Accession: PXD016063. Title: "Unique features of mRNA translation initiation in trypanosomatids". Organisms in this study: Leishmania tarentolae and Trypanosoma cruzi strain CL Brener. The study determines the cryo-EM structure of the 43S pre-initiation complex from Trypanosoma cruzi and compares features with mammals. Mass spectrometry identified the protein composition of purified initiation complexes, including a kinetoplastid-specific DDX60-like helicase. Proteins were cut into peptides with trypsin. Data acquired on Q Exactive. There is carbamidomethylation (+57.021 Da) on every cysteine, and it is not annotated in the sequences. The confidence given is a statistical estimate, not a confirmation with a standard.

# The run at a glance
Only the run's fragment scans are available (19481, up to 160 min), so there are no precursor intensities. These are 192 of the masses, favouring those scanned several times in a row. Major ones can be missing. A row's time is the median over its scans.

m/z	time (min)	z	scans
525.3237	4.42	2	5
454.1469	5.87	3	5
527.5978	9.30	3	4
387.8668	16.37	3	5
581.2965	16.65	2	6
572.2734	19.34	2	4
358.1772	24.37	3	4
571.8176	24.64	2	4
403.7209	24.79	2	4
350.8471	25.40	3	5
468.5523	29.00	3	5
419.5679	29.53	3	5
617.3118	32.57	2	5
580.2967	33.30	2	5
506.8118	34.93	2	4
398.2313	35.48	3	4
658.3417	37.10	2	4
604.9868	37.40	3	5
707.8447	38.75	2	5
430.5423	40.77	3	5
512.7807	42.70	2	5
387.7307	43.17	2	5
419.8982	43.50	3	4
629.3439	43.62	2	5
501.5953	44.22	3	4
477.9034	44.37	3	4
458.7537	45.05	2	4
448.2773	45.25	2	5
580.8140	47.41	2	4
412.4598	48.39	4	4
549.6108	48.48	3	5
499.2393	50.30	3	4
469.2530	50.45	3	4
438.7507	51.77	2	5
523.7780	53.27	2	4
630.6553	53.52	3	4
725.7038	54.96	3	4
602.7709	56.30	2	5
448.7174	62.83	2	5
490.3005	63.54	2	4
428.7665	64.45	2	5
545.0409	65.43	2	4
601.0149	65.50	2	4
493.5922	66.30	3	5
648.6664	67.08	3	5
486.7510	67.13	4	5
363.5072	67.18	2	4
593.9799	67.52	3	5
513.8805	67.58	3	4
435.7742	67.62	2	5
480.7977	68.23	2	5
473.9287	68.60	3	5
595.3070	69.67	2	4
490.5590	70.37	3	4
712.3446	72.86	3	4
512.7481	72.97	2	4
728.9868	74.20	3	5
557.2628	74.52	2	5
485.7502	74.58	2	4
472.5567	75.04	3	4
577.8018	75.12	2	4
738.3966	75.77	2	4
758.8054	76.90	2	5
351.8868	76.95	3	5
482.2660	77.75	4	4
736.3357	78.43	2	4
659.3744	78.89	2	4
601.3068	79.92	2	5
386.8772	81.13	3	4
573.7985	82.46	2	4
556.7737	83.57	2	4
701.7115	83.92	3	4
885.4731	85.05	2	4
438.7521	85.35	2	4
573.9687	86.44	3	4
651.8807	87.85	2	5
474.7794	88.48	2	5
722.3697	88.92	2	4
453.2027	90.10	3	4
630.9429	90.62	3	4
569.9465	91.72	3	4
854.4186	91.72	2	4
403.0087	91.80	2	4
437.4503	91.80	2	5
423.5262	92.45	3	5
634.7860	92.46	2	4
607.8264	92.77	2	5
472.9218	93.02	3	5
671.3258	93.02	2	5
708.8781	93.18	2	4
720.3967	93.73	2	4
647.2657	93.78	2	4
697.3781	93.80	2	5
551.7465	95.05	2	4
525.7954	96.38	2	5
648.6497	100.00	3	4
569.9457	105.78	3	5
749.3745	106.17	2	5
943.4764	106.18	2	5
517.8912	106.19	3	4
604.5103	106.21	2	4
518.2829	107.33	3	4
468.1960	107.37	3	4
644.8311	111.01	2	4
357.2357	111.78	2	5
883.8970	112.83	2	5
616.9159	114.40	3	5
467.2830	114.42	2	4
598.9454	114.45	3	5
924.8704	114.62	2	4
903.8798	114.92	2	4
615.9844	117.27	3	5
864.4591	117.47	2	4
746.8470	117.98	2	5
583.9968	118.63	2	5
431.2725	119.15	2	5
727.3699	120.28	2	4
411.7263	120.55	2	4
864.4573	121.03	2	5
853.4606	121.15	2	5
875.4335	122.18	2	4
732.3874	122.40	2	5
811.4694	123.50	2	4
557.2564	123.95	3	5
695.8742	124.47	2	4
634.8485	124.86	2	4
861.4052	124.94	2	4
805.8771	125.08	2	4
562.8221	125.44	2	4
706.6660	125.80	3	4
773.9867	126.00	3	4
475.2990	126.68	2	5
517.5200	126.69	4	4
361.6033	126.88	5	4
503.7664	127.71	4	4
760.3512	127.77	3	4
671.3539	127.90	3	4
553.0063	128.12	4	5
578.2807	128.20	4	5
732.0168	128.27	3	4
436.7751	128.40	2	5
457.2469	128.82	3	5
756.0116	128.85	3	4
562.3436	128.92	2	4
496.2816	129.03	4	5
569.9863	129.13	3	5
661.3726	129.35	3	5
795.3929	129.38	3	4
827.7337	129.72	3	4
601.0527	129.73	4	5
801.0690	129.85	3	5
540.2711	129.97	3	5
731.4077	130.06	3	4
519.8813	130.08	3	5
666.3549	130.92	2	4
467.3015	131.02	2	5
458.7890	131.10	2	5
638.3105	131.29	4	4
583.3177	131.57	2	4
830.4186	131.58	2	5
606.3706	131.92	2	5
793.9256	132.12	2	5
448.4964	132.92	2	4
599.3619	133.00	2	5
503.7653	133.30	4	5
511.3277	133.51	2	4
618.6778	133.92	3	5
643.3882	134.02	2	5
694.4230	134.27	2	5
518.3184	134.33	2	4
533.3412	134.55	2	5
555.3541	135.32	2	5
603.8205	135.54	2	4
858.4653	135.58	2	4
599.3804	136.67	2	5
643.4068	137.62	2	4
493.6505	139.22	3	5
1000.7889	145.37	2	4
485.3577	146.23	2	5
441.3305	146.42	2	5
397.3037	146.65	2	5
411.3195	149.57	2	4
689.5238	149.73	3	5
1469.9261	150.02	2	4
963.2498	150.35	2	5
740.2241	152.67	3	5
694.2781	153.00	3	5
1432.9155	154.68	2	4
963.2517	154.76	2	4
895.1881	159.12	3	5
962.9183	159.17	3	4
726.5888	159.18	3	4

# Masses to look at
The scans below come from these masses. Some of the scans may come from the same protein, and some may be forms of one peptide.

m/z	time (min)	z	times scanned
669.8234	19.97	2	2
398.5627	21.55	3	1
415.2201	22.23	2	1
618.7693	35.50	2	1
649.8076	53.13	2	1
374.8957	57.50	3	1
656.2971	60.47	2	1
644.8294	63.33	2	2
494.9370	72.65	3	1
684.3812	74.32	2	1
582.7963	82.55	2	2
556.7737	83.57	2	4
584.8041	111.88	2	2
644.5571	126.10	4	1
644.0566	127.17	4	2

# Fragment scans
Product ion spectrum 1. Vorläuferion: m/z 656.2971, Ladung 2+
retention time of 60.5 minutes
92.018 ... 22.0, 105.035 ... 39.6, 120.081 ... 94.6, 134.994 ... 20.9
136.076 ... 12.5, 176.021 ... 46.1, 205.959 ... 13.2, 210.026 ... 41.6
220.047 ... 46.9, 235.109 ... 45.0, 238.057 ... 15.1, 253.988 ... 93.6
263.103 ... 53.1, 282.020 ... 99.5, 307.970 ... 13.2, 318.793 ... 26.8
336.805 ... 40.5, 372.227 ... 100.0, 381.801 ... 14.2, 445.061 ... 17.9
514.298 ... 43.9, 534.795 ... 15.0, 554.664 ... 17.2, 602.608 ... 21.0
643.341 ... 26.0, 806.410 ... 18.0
Rank 1: FDENYEAAPGAK (prob. 0.90)
Labelled peaks: Imm-F 120.081 | Imm-Y 136.076 | a2 235.109 | b2 263.103 | y4 372.227 | y6 514.298 | y7 643.341 | y8 806.410

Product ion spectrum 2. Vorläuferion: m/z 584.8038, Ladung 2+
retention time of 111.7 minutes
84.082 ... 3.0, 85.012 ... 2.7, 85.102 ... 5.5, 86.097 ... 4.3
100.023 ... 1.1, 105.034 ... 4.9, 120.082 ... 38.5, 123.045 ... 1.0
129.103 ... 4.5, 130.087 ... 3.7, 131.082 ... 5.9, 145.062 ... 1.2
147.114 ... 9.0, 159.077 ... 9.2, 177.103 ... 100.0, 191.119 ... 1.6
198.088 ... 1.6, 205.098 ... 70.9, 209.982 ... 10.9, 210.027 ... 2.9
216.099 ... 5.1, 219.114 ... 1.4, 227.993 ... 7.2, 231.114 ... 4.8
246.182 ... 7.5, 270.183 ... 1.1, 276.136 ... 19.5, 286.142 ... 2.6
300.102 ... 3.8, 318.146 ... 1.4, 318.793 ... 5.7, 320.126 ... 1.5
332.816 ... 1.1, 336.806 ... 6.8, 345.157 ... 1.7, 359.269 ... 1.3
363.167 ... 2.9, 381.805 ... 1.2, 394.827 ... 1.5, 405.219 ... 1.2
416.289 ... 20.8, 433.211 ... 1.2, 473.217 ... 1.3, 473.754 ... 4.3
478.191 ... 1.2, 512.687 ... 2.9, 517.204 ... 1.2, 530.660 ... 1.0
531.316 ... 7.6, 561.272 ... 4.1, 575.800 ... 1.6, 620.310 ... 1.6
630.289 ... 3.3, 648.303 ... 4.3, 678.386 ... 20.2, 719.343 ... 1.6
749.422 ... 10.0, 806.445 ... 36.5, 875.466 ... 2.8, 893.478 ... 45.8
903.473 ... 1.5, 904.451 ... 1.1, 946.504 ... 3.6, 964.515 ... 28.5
Rank 1: GFASGAFDGLVK (prob. 0.99)
Labelled peaks: Imm-K-NH3 84.082 | Imm-L/I 86.097 | Imm-F 120.082 | y1-H2O 129.103 | y1-NH3 130.087 | int AS-CO 131.082 | int SG 145.062 | y1 147.114 | int AS 159.077 | a2 177.103 | int FA-CO 191.119 | int ASG-H2O 198.088 | b2 205.098 | int ASG 216.099 | int FA 219.114 | y2 246.182 | int GLV 270.183 | b3 276.136 | int DGL 286.142 | int FDG 320.126 | b4-H2O 345.157 | y3 359.269 | b4 363.167 | y4 416.289 | int FDGL 433.211 | b6-H2O 473.217 | y10-H2O(2+) 473.754 | y5 531.316 | prec-H2O(2+) 575.800 | y6 678.386 | y7 749.422 | y8 806.445 | y9-H2O 875.466 | y9 893.478 | y10-H2O 946.504 | y10 964.515

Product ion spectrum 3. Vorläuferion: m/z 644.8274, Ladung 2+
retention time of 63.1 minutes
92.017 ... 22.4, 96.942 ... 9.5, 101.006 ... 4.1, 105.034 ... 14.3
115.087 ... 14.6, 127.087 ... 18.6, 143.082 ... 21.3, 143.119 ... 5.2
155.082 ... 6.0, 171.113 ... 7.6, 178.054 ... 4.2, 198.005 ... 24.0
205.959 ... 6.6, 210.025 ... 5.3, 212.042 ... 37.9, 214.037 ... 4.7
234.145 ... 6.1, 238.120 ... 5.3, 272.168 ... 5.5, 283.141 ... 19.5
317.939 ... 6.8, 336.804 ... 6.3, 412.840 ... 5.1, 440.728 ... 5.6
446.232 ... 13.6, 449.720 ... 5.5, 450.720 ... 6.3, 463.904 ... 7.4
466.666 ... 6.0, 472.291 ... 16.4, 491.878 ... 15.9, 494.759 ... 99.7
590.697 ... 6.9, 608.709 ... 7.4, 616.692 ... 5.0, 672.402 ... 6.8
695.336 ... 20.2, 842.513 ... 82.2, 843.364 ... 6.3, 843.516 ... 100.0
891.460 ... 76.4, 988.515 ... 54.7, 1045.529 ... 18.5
Rank 1: AATGPPVGQEFSK (prob. 0.99)
Labelled peaks: a2 115.087 | int GP-CO 127.087 | b2 143.082 | int GP 155.082 | y2 234.145 | b4-H2O 283.141 | y8(2+) 446.232 | y9(2+) 494.759 | y6 695.336 | y8 891.460 | y9 988.515 | y10 1045.529

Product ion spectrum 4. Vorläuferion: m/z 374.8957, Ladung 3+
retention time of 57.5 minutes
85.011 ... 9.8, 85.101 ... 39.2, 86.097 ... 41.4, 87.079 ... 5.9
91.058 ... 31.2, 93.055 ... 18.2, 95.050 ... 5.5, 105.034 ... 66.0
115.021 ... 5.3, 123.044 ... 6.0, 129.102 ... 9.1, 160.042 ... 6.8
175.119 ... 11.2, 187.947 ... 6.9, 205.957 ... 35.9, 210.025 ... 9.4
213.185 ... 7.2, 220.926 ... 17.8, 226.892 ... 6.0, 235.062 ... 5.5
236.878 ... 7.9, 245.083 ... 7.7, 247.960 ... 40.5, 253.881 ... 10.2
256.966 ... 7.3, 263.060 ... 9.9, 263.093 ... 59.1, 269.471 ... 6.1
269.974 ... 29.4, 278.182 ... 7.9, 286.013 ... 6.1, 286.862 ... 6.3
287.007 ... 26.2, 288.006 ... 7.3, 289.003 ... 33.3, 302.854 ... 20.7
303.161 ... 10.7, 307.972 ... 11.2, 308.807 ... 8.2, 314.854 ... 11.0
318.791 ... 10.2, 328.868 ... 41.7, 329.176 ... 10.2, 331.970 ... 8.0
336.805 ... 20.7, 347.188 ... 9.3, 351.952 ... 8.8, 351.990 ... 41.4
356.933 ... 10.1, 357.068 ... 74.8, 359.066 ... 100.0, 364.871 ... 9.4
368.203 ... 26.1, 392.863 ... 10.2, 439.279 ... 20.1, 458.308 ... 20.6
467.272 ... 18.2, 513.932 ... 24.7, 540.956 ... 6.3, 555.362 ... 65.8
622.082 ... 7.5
Rank 1: RPNVTPGLIR (prob. 0.98)
Labelled peaks: Imm-L/I 86.097 | y1 175.119 | y5(2+) 278.182 | b3 368.203 | a4 439.279 | y4 458.308 | b4 467.272 | y5 555.362

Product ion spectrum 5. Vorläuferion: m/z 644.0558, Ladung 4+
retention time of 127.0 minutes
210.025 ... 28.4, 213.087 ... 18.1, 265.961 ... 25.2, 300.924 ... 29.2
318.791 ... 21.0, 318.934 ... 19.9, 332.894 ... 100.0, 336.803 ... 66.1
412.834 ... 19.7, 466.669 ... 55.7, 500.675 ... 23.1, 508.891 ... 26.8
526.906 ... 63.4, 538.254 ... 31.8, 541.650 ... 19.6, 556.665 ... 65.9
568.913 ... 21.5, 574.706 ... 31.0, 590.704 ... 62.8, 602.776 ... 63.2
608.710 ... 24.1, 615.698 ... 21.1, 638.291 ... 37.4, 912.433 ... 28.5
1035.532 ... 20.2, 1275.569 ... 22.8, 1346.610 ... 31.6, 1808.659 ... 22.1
Rank 1: LHRFDENYEAAPGAKPVWSPDSS (prob. 0.60)
Labelled peaks: b8(2+) 538.254 | b9(2+) 602.776 | b10(2+) 638.291 | b7 912.433 | b10 1275.569 | b11 1346.610

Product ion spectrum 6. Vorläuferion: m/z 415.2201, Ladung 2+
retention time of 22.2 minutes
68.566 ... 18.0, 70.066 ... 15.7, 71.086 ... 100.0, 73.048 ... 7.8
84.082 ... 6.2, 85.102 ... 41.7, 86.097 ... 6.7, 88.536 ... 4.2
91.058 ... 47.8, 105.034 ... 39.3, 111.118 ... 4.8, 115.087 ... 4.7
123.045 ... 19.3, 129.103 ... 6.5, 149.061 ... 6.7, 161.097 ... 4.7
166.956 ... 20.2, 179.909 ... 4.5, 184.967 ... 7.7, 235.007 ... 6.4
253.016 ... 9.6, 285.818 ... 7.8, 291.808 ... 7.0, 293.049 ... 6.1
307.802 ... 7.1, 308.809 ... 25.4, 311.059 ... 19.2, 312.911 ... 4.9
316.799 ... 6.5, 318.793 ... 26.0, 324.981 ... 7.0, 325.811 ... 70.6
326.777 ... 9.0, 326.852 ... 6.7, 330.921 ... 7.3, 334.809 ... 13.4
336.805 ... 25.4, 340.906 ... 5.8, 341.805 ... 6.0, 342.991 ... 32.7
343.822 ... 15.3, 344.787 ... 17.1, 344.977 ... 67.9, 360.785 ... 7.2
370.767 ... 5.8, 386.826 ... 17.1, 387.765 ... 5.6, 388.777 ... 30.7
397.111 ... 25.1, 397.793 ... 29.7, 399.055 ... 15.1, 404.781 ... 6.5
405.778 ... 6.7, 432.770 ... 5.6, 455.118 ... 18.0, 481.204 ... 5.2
Rank 1: no confident match

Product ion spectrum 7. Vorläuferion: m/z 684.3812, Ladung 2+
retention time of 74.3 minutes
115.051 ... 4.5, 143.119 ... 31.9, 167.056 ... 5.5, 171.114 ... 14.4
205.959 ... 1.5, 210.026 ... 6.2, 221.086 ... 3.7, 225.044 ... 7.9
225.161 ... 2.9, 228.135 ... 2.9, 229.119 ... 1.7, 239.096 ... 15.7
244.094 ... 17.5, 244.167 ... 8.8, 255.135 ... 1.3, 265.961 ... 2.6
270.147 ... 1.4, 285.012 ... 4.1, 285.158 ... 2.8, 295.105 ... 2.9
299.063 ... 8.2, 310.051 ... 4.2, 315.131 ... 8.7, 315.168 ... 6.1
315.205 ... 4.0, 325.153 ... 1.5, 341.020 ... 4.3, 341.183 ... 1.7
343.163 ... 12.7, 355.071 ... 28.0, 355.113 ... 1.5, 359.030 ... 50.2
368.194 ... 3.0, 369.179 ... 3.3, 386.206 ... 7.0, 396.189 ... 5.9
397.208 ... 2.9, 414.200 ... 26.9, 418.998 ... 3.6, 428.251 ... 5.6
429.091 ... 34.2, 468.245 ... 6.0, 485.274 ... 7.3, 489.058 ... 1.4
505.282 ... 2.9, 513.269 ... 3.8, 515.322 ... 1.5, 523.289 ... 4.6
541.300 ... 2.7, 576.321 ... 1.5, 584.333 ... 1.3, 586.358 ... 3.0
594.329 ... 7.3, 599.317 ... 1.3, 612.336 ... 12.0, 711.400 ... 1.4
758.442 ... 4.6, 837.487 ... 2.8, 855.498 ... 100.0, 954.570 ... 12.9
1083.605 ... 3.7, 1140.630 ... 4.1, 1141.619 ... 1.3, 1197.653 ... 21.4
Rank 1: AVGGEVPATASLAPK (prob. 0.99)
Labelled peaks: int GG 115.051 | a2 143.119 | b2 171.114 | b3 228.135 | int EV 229.119 | int GGE 244.094 | y2 244.167 | int PAT 270.147 | b4 285.158 | y3 315.205 | int PATA 341.183 | int VGGE 343.163 | a5 386.206 | b5-H2O 396.189 | int EVPA 397.208 | b5 414.200 | y9(2+) 428.251 | a6 485.274 | b6 513.269 | y5 515.322 | int PATASL 541.300 | y6 586.358 | y8 758.442 | y9-H2O 837.487 | y9 855.498 | y10 954.570 | y11 1083.605 | y12 1140.630 | y13 1197.653

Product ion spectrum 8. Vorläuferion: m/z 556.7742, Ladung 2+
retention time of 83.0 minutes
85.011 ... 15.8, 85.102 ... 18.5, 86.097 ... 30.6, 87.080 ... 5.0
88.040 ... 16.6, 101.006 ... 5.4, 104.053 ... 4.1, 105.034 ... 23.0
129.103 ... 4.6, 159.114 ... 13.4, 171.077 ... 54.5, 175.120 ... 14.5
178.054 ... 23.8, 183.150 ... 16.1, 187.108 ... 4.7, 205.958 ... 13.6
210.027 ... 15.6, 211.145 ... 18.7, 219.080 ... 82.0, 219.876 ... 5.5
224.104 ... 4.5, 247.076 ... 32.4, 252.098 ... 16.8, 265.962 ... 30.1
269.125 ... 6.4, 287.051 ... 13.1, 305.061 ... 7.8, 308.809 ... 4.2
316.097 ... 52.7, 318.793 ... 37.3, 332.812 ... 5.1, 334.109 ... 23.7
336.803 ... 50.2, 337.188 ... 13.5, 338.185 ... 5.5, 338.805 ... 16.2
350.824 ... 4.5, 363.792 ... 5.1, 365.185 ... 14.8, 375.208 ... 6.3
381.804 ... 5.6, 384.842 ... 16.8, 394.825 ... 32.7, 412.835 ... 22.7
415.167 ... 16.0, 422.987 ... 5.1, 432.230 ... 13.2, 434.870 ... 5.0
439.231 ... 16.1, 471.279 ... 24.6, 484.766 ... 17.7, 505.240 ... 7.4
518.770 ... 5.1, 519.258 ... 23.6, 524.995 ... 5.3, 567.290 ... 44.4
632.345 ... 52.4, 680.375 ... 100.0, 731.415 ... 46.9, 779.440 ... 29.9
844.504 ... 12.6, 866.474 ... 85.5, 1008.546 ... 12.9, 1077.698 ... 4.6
Rank 1: DMSVIQTYR (prob. 0.99)
Labelled peaks: Imm-L/I 86.097 | a1 88.040 | Imm-M 104.053 | int SV-CO 159.114 | y1 175.120 | int SV 187.108 | a2 219.080 | b2 247.076 | b3-H2O 316.097 | b3 334.109 | y2 338.185 | b4-H2O 415.167 | y3 439.231 | y4 567.290 | y5 680.375 | y6 779.440 | y7 866.474
Probably mixed in: NGPLVISGPMK (2+), giving b3 269.125 | y3 375.208 | y4 432.230 | y5 519.258 | y6 632.345 | y7 731.415 | y8 844.504

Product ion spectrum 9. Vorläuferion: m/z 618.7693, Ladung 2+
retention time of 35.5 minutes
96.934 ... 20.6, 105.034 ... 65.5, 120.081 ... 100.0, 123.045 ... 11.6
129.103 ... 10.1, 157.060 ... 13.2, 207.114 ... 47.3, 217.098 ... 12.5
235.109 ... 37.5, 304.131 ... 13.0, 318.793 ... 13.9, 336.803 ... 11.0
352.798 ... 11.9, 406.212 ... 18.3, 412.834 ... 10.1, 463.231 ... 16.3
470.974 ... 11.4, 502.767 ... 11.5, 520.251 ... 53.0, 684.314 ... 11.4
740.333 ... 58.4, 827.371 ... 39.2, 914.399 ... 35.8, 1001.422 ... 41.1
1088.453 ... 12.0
Rank 1: FSSSSGYGGGSSR at M+1 (prob. 0.90)
Labelled peaks: Imm-F 120.081 | a2 207.114 | b2-H2O 217.098 | b2 235.109 | b3-H2O 304.131 | y4 406.212 | y5 463.231 | y6 520.251 | y8 740.333 | y9 827.371 | y10 914.399 | y11 1001.422 | y12 1088.453

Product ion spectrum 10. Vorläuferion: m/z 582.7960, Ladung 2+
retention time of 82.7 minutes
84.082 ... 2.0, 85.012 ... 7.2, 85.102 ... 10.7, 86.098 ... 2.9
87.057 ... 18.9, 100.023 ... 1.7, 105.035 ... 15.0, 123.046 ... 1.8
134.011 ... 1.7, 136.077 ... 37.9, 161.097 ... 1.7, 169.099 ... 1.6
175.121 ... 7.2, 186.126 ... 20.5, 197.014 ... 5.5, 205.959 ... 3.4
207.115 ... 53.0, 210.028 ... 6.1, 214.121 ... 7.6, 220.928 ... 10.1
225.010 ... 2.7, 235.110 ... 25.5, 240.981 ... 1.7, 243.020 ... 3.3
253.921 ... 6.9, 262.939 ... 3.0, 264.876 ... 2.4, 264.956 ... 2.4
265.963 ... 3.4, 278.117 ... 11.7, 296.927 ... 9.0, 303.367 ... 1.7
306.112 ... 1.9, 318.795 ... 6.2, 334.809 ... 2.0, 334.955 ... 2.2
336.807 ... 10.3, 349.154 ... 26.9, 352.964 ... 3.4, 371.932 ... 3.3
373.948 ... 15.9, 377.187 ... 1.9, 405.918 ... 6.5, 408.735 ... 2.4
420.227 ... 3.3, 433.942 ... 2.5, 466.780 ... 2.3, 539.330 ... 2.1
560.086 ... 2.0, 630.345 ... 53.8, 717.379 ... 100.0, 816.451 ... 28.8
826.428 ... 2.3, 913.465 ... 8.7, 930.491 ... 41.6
Rank 1: AYNVSPNMLR (prob. 0.99)
Labelled peaks: Imm-L/I 86.098 | Imm-N 87.057 | Imm-Y 136.077 | y1 175.121 | int NV-CO 186.126 | a2 207.115 | int NV 214.121 | b2 235.110 | int YN 278.117 | b3 349.154 | int YNV 377.187 | y5 630.345 | y6 717.379 | y7 816.451 | y8-NH3 913.465 | y8 930.491

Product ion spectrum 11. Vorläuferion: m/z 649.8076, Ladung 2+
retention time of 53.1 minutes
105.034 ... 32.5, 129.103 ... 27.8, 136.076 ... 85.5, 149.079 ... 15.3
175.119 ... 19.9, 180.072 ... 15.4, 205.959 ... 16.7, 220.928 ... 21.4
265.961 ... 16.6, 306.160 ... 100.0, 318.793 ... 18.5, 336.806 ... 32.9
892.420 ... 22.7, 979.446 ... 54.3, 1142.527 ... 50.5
Rank 1: GVYSDEKVDMR (prob. 0.99)
Labelled peaks: a2 129.103 | Imm-Y 136.076 | y1 175.119 | y2 306.160 | y7 892.420 | y8 979.446 | y9 1142.527

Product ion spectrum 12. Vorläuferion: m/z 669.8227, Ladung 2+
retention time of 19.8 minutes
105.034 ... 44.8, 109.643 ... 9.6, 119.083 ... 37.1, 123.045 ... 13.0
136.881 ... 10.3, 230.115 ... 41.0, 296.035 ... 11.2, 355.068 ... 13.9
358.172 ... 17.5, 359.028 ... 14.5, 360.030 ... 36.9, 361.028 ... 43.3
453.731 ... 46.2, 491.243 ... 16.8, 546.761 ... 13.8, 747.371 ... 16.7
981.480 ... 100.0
Rank 1: TQQPHEETVNR (prob. 0.90)
Labelled peaks: b2 230.115 | b3 358.172 | y8(2+) 491.243 | y9-NH3(2+) 546.761 | y6 747.371 | y8 981.480

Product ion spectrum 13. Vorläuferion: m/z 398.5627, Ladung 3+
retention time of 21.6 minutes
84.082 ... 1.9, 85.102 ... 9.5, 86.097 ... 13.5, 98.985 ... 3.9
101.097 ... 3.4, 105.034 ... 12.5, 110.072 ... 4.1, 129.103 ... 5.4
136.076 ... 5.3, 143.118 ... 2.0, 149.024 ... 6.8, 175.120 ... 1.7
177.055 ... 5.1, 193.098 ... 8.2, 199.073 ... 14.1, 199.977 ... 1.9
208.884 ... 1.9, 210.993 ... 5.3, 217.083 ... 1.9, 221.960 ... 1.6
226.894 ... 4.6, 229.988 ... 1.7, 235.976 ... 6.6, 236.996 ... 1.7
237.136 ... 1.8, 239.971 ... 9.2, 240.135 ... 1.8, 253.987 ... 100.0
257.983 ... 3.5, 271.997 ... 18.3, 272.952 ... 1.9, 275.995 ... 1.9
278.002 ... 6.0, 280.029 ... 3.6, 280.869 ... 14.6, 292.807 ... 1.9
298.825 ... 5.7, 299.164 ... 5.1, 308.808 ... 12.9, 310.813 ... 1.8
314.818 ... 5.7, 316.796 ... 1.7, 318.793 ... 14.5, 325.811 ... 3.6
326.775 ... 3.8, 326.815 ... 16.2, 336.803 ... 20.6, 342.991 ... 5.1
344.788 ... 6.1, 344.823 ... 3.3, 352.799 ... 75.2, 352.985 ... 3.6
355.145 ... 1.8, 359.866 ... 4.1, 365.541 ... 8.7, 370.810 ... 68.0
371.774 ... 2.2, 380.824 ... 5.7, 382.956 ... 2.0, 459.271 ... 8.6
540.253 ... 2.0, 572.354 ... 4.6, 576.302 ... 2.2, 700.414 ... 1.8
Rank 1: VHEKQLGQVR (prob. 0.90)
Labelled peaks: Imm-K-NH3 84.082 | Imm-L/I 86.097 | Imm-H 110.072 | y1 175.120 | b2 237.136 | y9(3+) 365.541 | y4 459.271 | y5 572.354 | y6 700.414

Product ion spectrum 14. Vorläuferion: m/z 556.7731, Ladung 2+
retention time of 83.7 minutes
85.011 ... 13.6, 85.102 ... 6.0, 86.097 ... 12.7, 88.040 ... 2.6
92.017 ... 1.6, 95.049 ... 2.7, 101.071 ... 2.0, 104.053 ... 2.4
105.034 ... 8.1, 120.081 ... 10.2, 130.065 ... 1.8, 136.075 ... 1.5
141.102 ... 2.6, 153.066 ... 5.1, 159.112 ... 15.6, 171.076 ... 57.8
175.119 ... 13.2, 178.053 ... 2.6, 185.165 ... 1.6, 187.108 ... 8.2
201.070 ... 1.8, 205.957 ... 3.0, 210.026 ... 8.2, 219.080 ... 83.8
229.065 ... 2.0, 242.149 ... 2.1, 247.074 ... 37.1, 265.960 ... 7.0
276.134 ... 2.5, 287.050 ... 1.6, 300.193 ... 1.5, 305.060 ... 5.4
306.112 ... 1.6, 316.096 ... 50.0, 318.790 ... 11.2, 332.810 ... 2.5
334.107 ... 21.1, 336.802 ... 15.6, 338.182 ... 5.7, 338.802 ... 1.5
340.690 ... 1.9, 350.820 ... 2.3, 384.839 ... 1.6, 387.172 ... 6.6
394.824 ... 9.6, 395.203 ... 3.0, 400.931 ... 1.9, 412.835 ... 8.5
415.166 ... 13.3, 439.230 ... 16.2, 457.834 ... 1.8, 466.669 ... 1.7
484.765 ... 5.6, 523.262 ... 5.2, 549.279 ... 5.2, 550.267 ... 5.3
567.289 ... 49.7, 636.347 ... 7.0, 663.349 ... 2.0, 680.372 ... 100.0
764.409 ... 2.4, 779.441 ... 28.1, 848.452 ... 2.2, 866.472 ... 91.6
The same precursor as scan 8. The peaks in common include scan 8's b3, y1, y2, y3, y4, y5, y6 and y7.
Rank 1: DMSVIQTYR (prob. 0.99)
Labelled peaks: Imm-L/I 86.097 | a1 88.040 | Imm-Q 101.071 | Imm-M 104.053 | Imm-Y 136.075 | int SV-CO 159.112 | y1 175.119 | int SV 187.108 | a2 219.080 | b2-H2O 229.065 | int IQ 242.149 | b2 247.074 | int SVI 300.193 | a3 306.112 | b3-H2O 316.096 | b3 334.107 | y2 338.182 | y5(2+) 340.690 | b4-H2O 415.166 | y3 439.230 | y4-H2O 549.279 | y4-NH3 550.267 | y4 567.289 | y5-NH3 663.349 | y5 680.372 | y6 779.441 | y7 866.472

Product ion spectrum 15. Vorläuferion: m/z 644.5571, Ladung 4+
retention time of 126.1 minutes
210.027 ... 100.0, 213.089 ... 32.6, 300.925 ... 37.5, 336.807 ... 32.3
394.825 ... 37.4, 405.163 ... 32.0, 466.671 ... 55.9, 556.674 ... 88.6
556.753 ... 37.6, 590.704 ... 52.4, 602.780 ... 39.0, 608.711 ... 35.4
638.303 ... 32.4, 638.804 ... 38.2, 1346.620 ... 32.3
Rank 1: LHRFDENYEAAPGAKPVWSPDSS at M+2 (prob. 0.60)
Labelled peaks: y4 405.163 | b9(2+) 602.780 | b10(2+) 638.303 | b10(2+)+i 638.804 | b11 1346.620

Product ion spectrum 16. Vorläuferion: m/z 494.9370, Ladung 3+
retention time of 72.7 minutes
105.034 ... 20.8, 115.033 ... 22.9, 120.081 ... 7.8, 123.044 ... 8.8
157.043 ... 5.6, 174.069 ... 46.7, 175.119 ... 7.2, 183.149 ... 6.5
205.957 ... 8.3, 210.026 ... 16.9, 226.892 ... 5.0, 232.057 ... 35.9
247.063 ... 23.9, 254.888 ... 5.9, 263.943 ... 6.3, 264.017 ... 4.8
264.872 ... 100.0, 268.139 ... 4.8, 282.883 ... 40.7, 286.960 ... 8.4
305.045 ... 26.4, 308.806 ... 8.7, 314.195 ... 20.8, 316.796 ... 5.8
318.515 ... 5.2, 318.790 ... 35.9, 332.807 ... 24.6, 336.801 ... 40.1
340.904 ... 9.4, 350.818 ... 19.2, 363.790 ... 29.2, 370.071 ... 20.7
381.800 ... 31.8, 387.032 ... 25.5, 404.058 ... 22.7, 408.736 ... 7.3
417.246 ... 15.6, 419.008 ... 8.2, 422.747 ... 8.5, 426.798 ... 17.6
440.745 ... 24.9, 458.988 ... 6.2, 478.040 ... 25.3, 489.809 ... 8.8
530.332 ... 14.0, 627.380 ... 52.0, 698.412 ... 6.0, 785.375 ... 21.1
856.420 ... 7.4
Rank 1: QRELEEAPLIER (prob. 0.90)
Labelled peaks: y1 175.119 | b2-NH3 268.139 | y5(2+) 314.195 | y3 417.246 | y4 530.332 | y5 627.380 | y6 698.412 | b6 785.375 | b7 856.420

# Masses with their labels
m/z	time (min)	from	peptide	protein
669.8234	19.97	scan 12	TQQPHEETVNR	Eukaryotic translation initiation factor 3 subunit I (Q4DNQ4)
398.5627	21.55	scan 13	VHEKQLGQVR	Eukaryotic translation initiation factor 3 subunit I (Q4DNQ4)
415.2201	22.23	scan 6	not assigned	-
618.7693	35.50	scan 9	FSSSSGYGGGSSR at M+1	KRT9 of Homo sapiens (or a close relative), a contaminant
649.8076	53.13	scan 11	GVYSDEKVDMR	Uncharacterized protein (A0A7J6YD64)
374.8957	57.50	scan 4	RPNVTPGLIR	Uncharacterized protein (A0A7J6YD64)
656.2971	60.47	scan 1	FDENYEAAPGAK	Eukaryotic translation initiation factor 3 subunit I (Q4DNQ4)
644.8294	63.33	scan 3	AATGPPVGQEFSK	Ribosomal protein L11, putative (Q4DT46)
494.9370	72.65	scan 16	QRELEEAPLIER	Ribosomal protein L11, putative (Q4DT46)
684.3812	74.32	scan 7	AVGGEVPATASLAPK	60S ribosomal protein L12, putative (Q4D7Y0)
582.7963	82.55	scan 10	AYNVSPNMLR	Uncharacterized protein (A0A7J6YD64)
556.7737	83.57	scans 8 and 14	DMSVIQTYR	Eukaryotic translation initiation factor 3 subunit I (Q4DNQ4)
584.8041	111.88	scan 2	GFASGAFDGLVK	Eukaryotic translation initiation factor 3 subunit I (Q4DNQ4)
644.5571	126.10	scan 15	LHRFDENYEAAPGAKPVWSPDSS at M+2 (uncertain)	Eukaryotic translation initiation factor 3 subunit I (Q4DNQ4), if the peptide is right
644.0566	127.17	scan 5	LHRFDENYEAAPGAKPVWSPDSS (uncertain)	Eukaryotic translation initiation factor 3 subunit I (Q4DNQ4), if the peptide is right

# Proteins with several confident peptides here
- Scans 1, 2, 8, 12, 13 and 14: 5 peptides of Eukaryotic translation initiation factor 3 subunit I (Tc00.1047053511589.230, Q4DNQ4, Trypanosoma cruzi). These scans cover residues 193-203, 229-237, 282-291, 308-319 and 323-334 of its 342 residues. Scans 5 and 15 may belong here too.
- Scans 3 and 16: 2 peptides of Ribosomal protein L11, putative (Tc00.1047053511621.200, Q4DT46, Trypanosoma cruzi). These scans cover residues 62-74 and 230-241 of its 341 residues.
- Scans 4, 10 and 11: 3 peptides of Uncharacterized protein (ECC02_002258, A0A7J6YD64, Trypanosoma cruzi). These scans cover residues 21-51 of its 377 residues.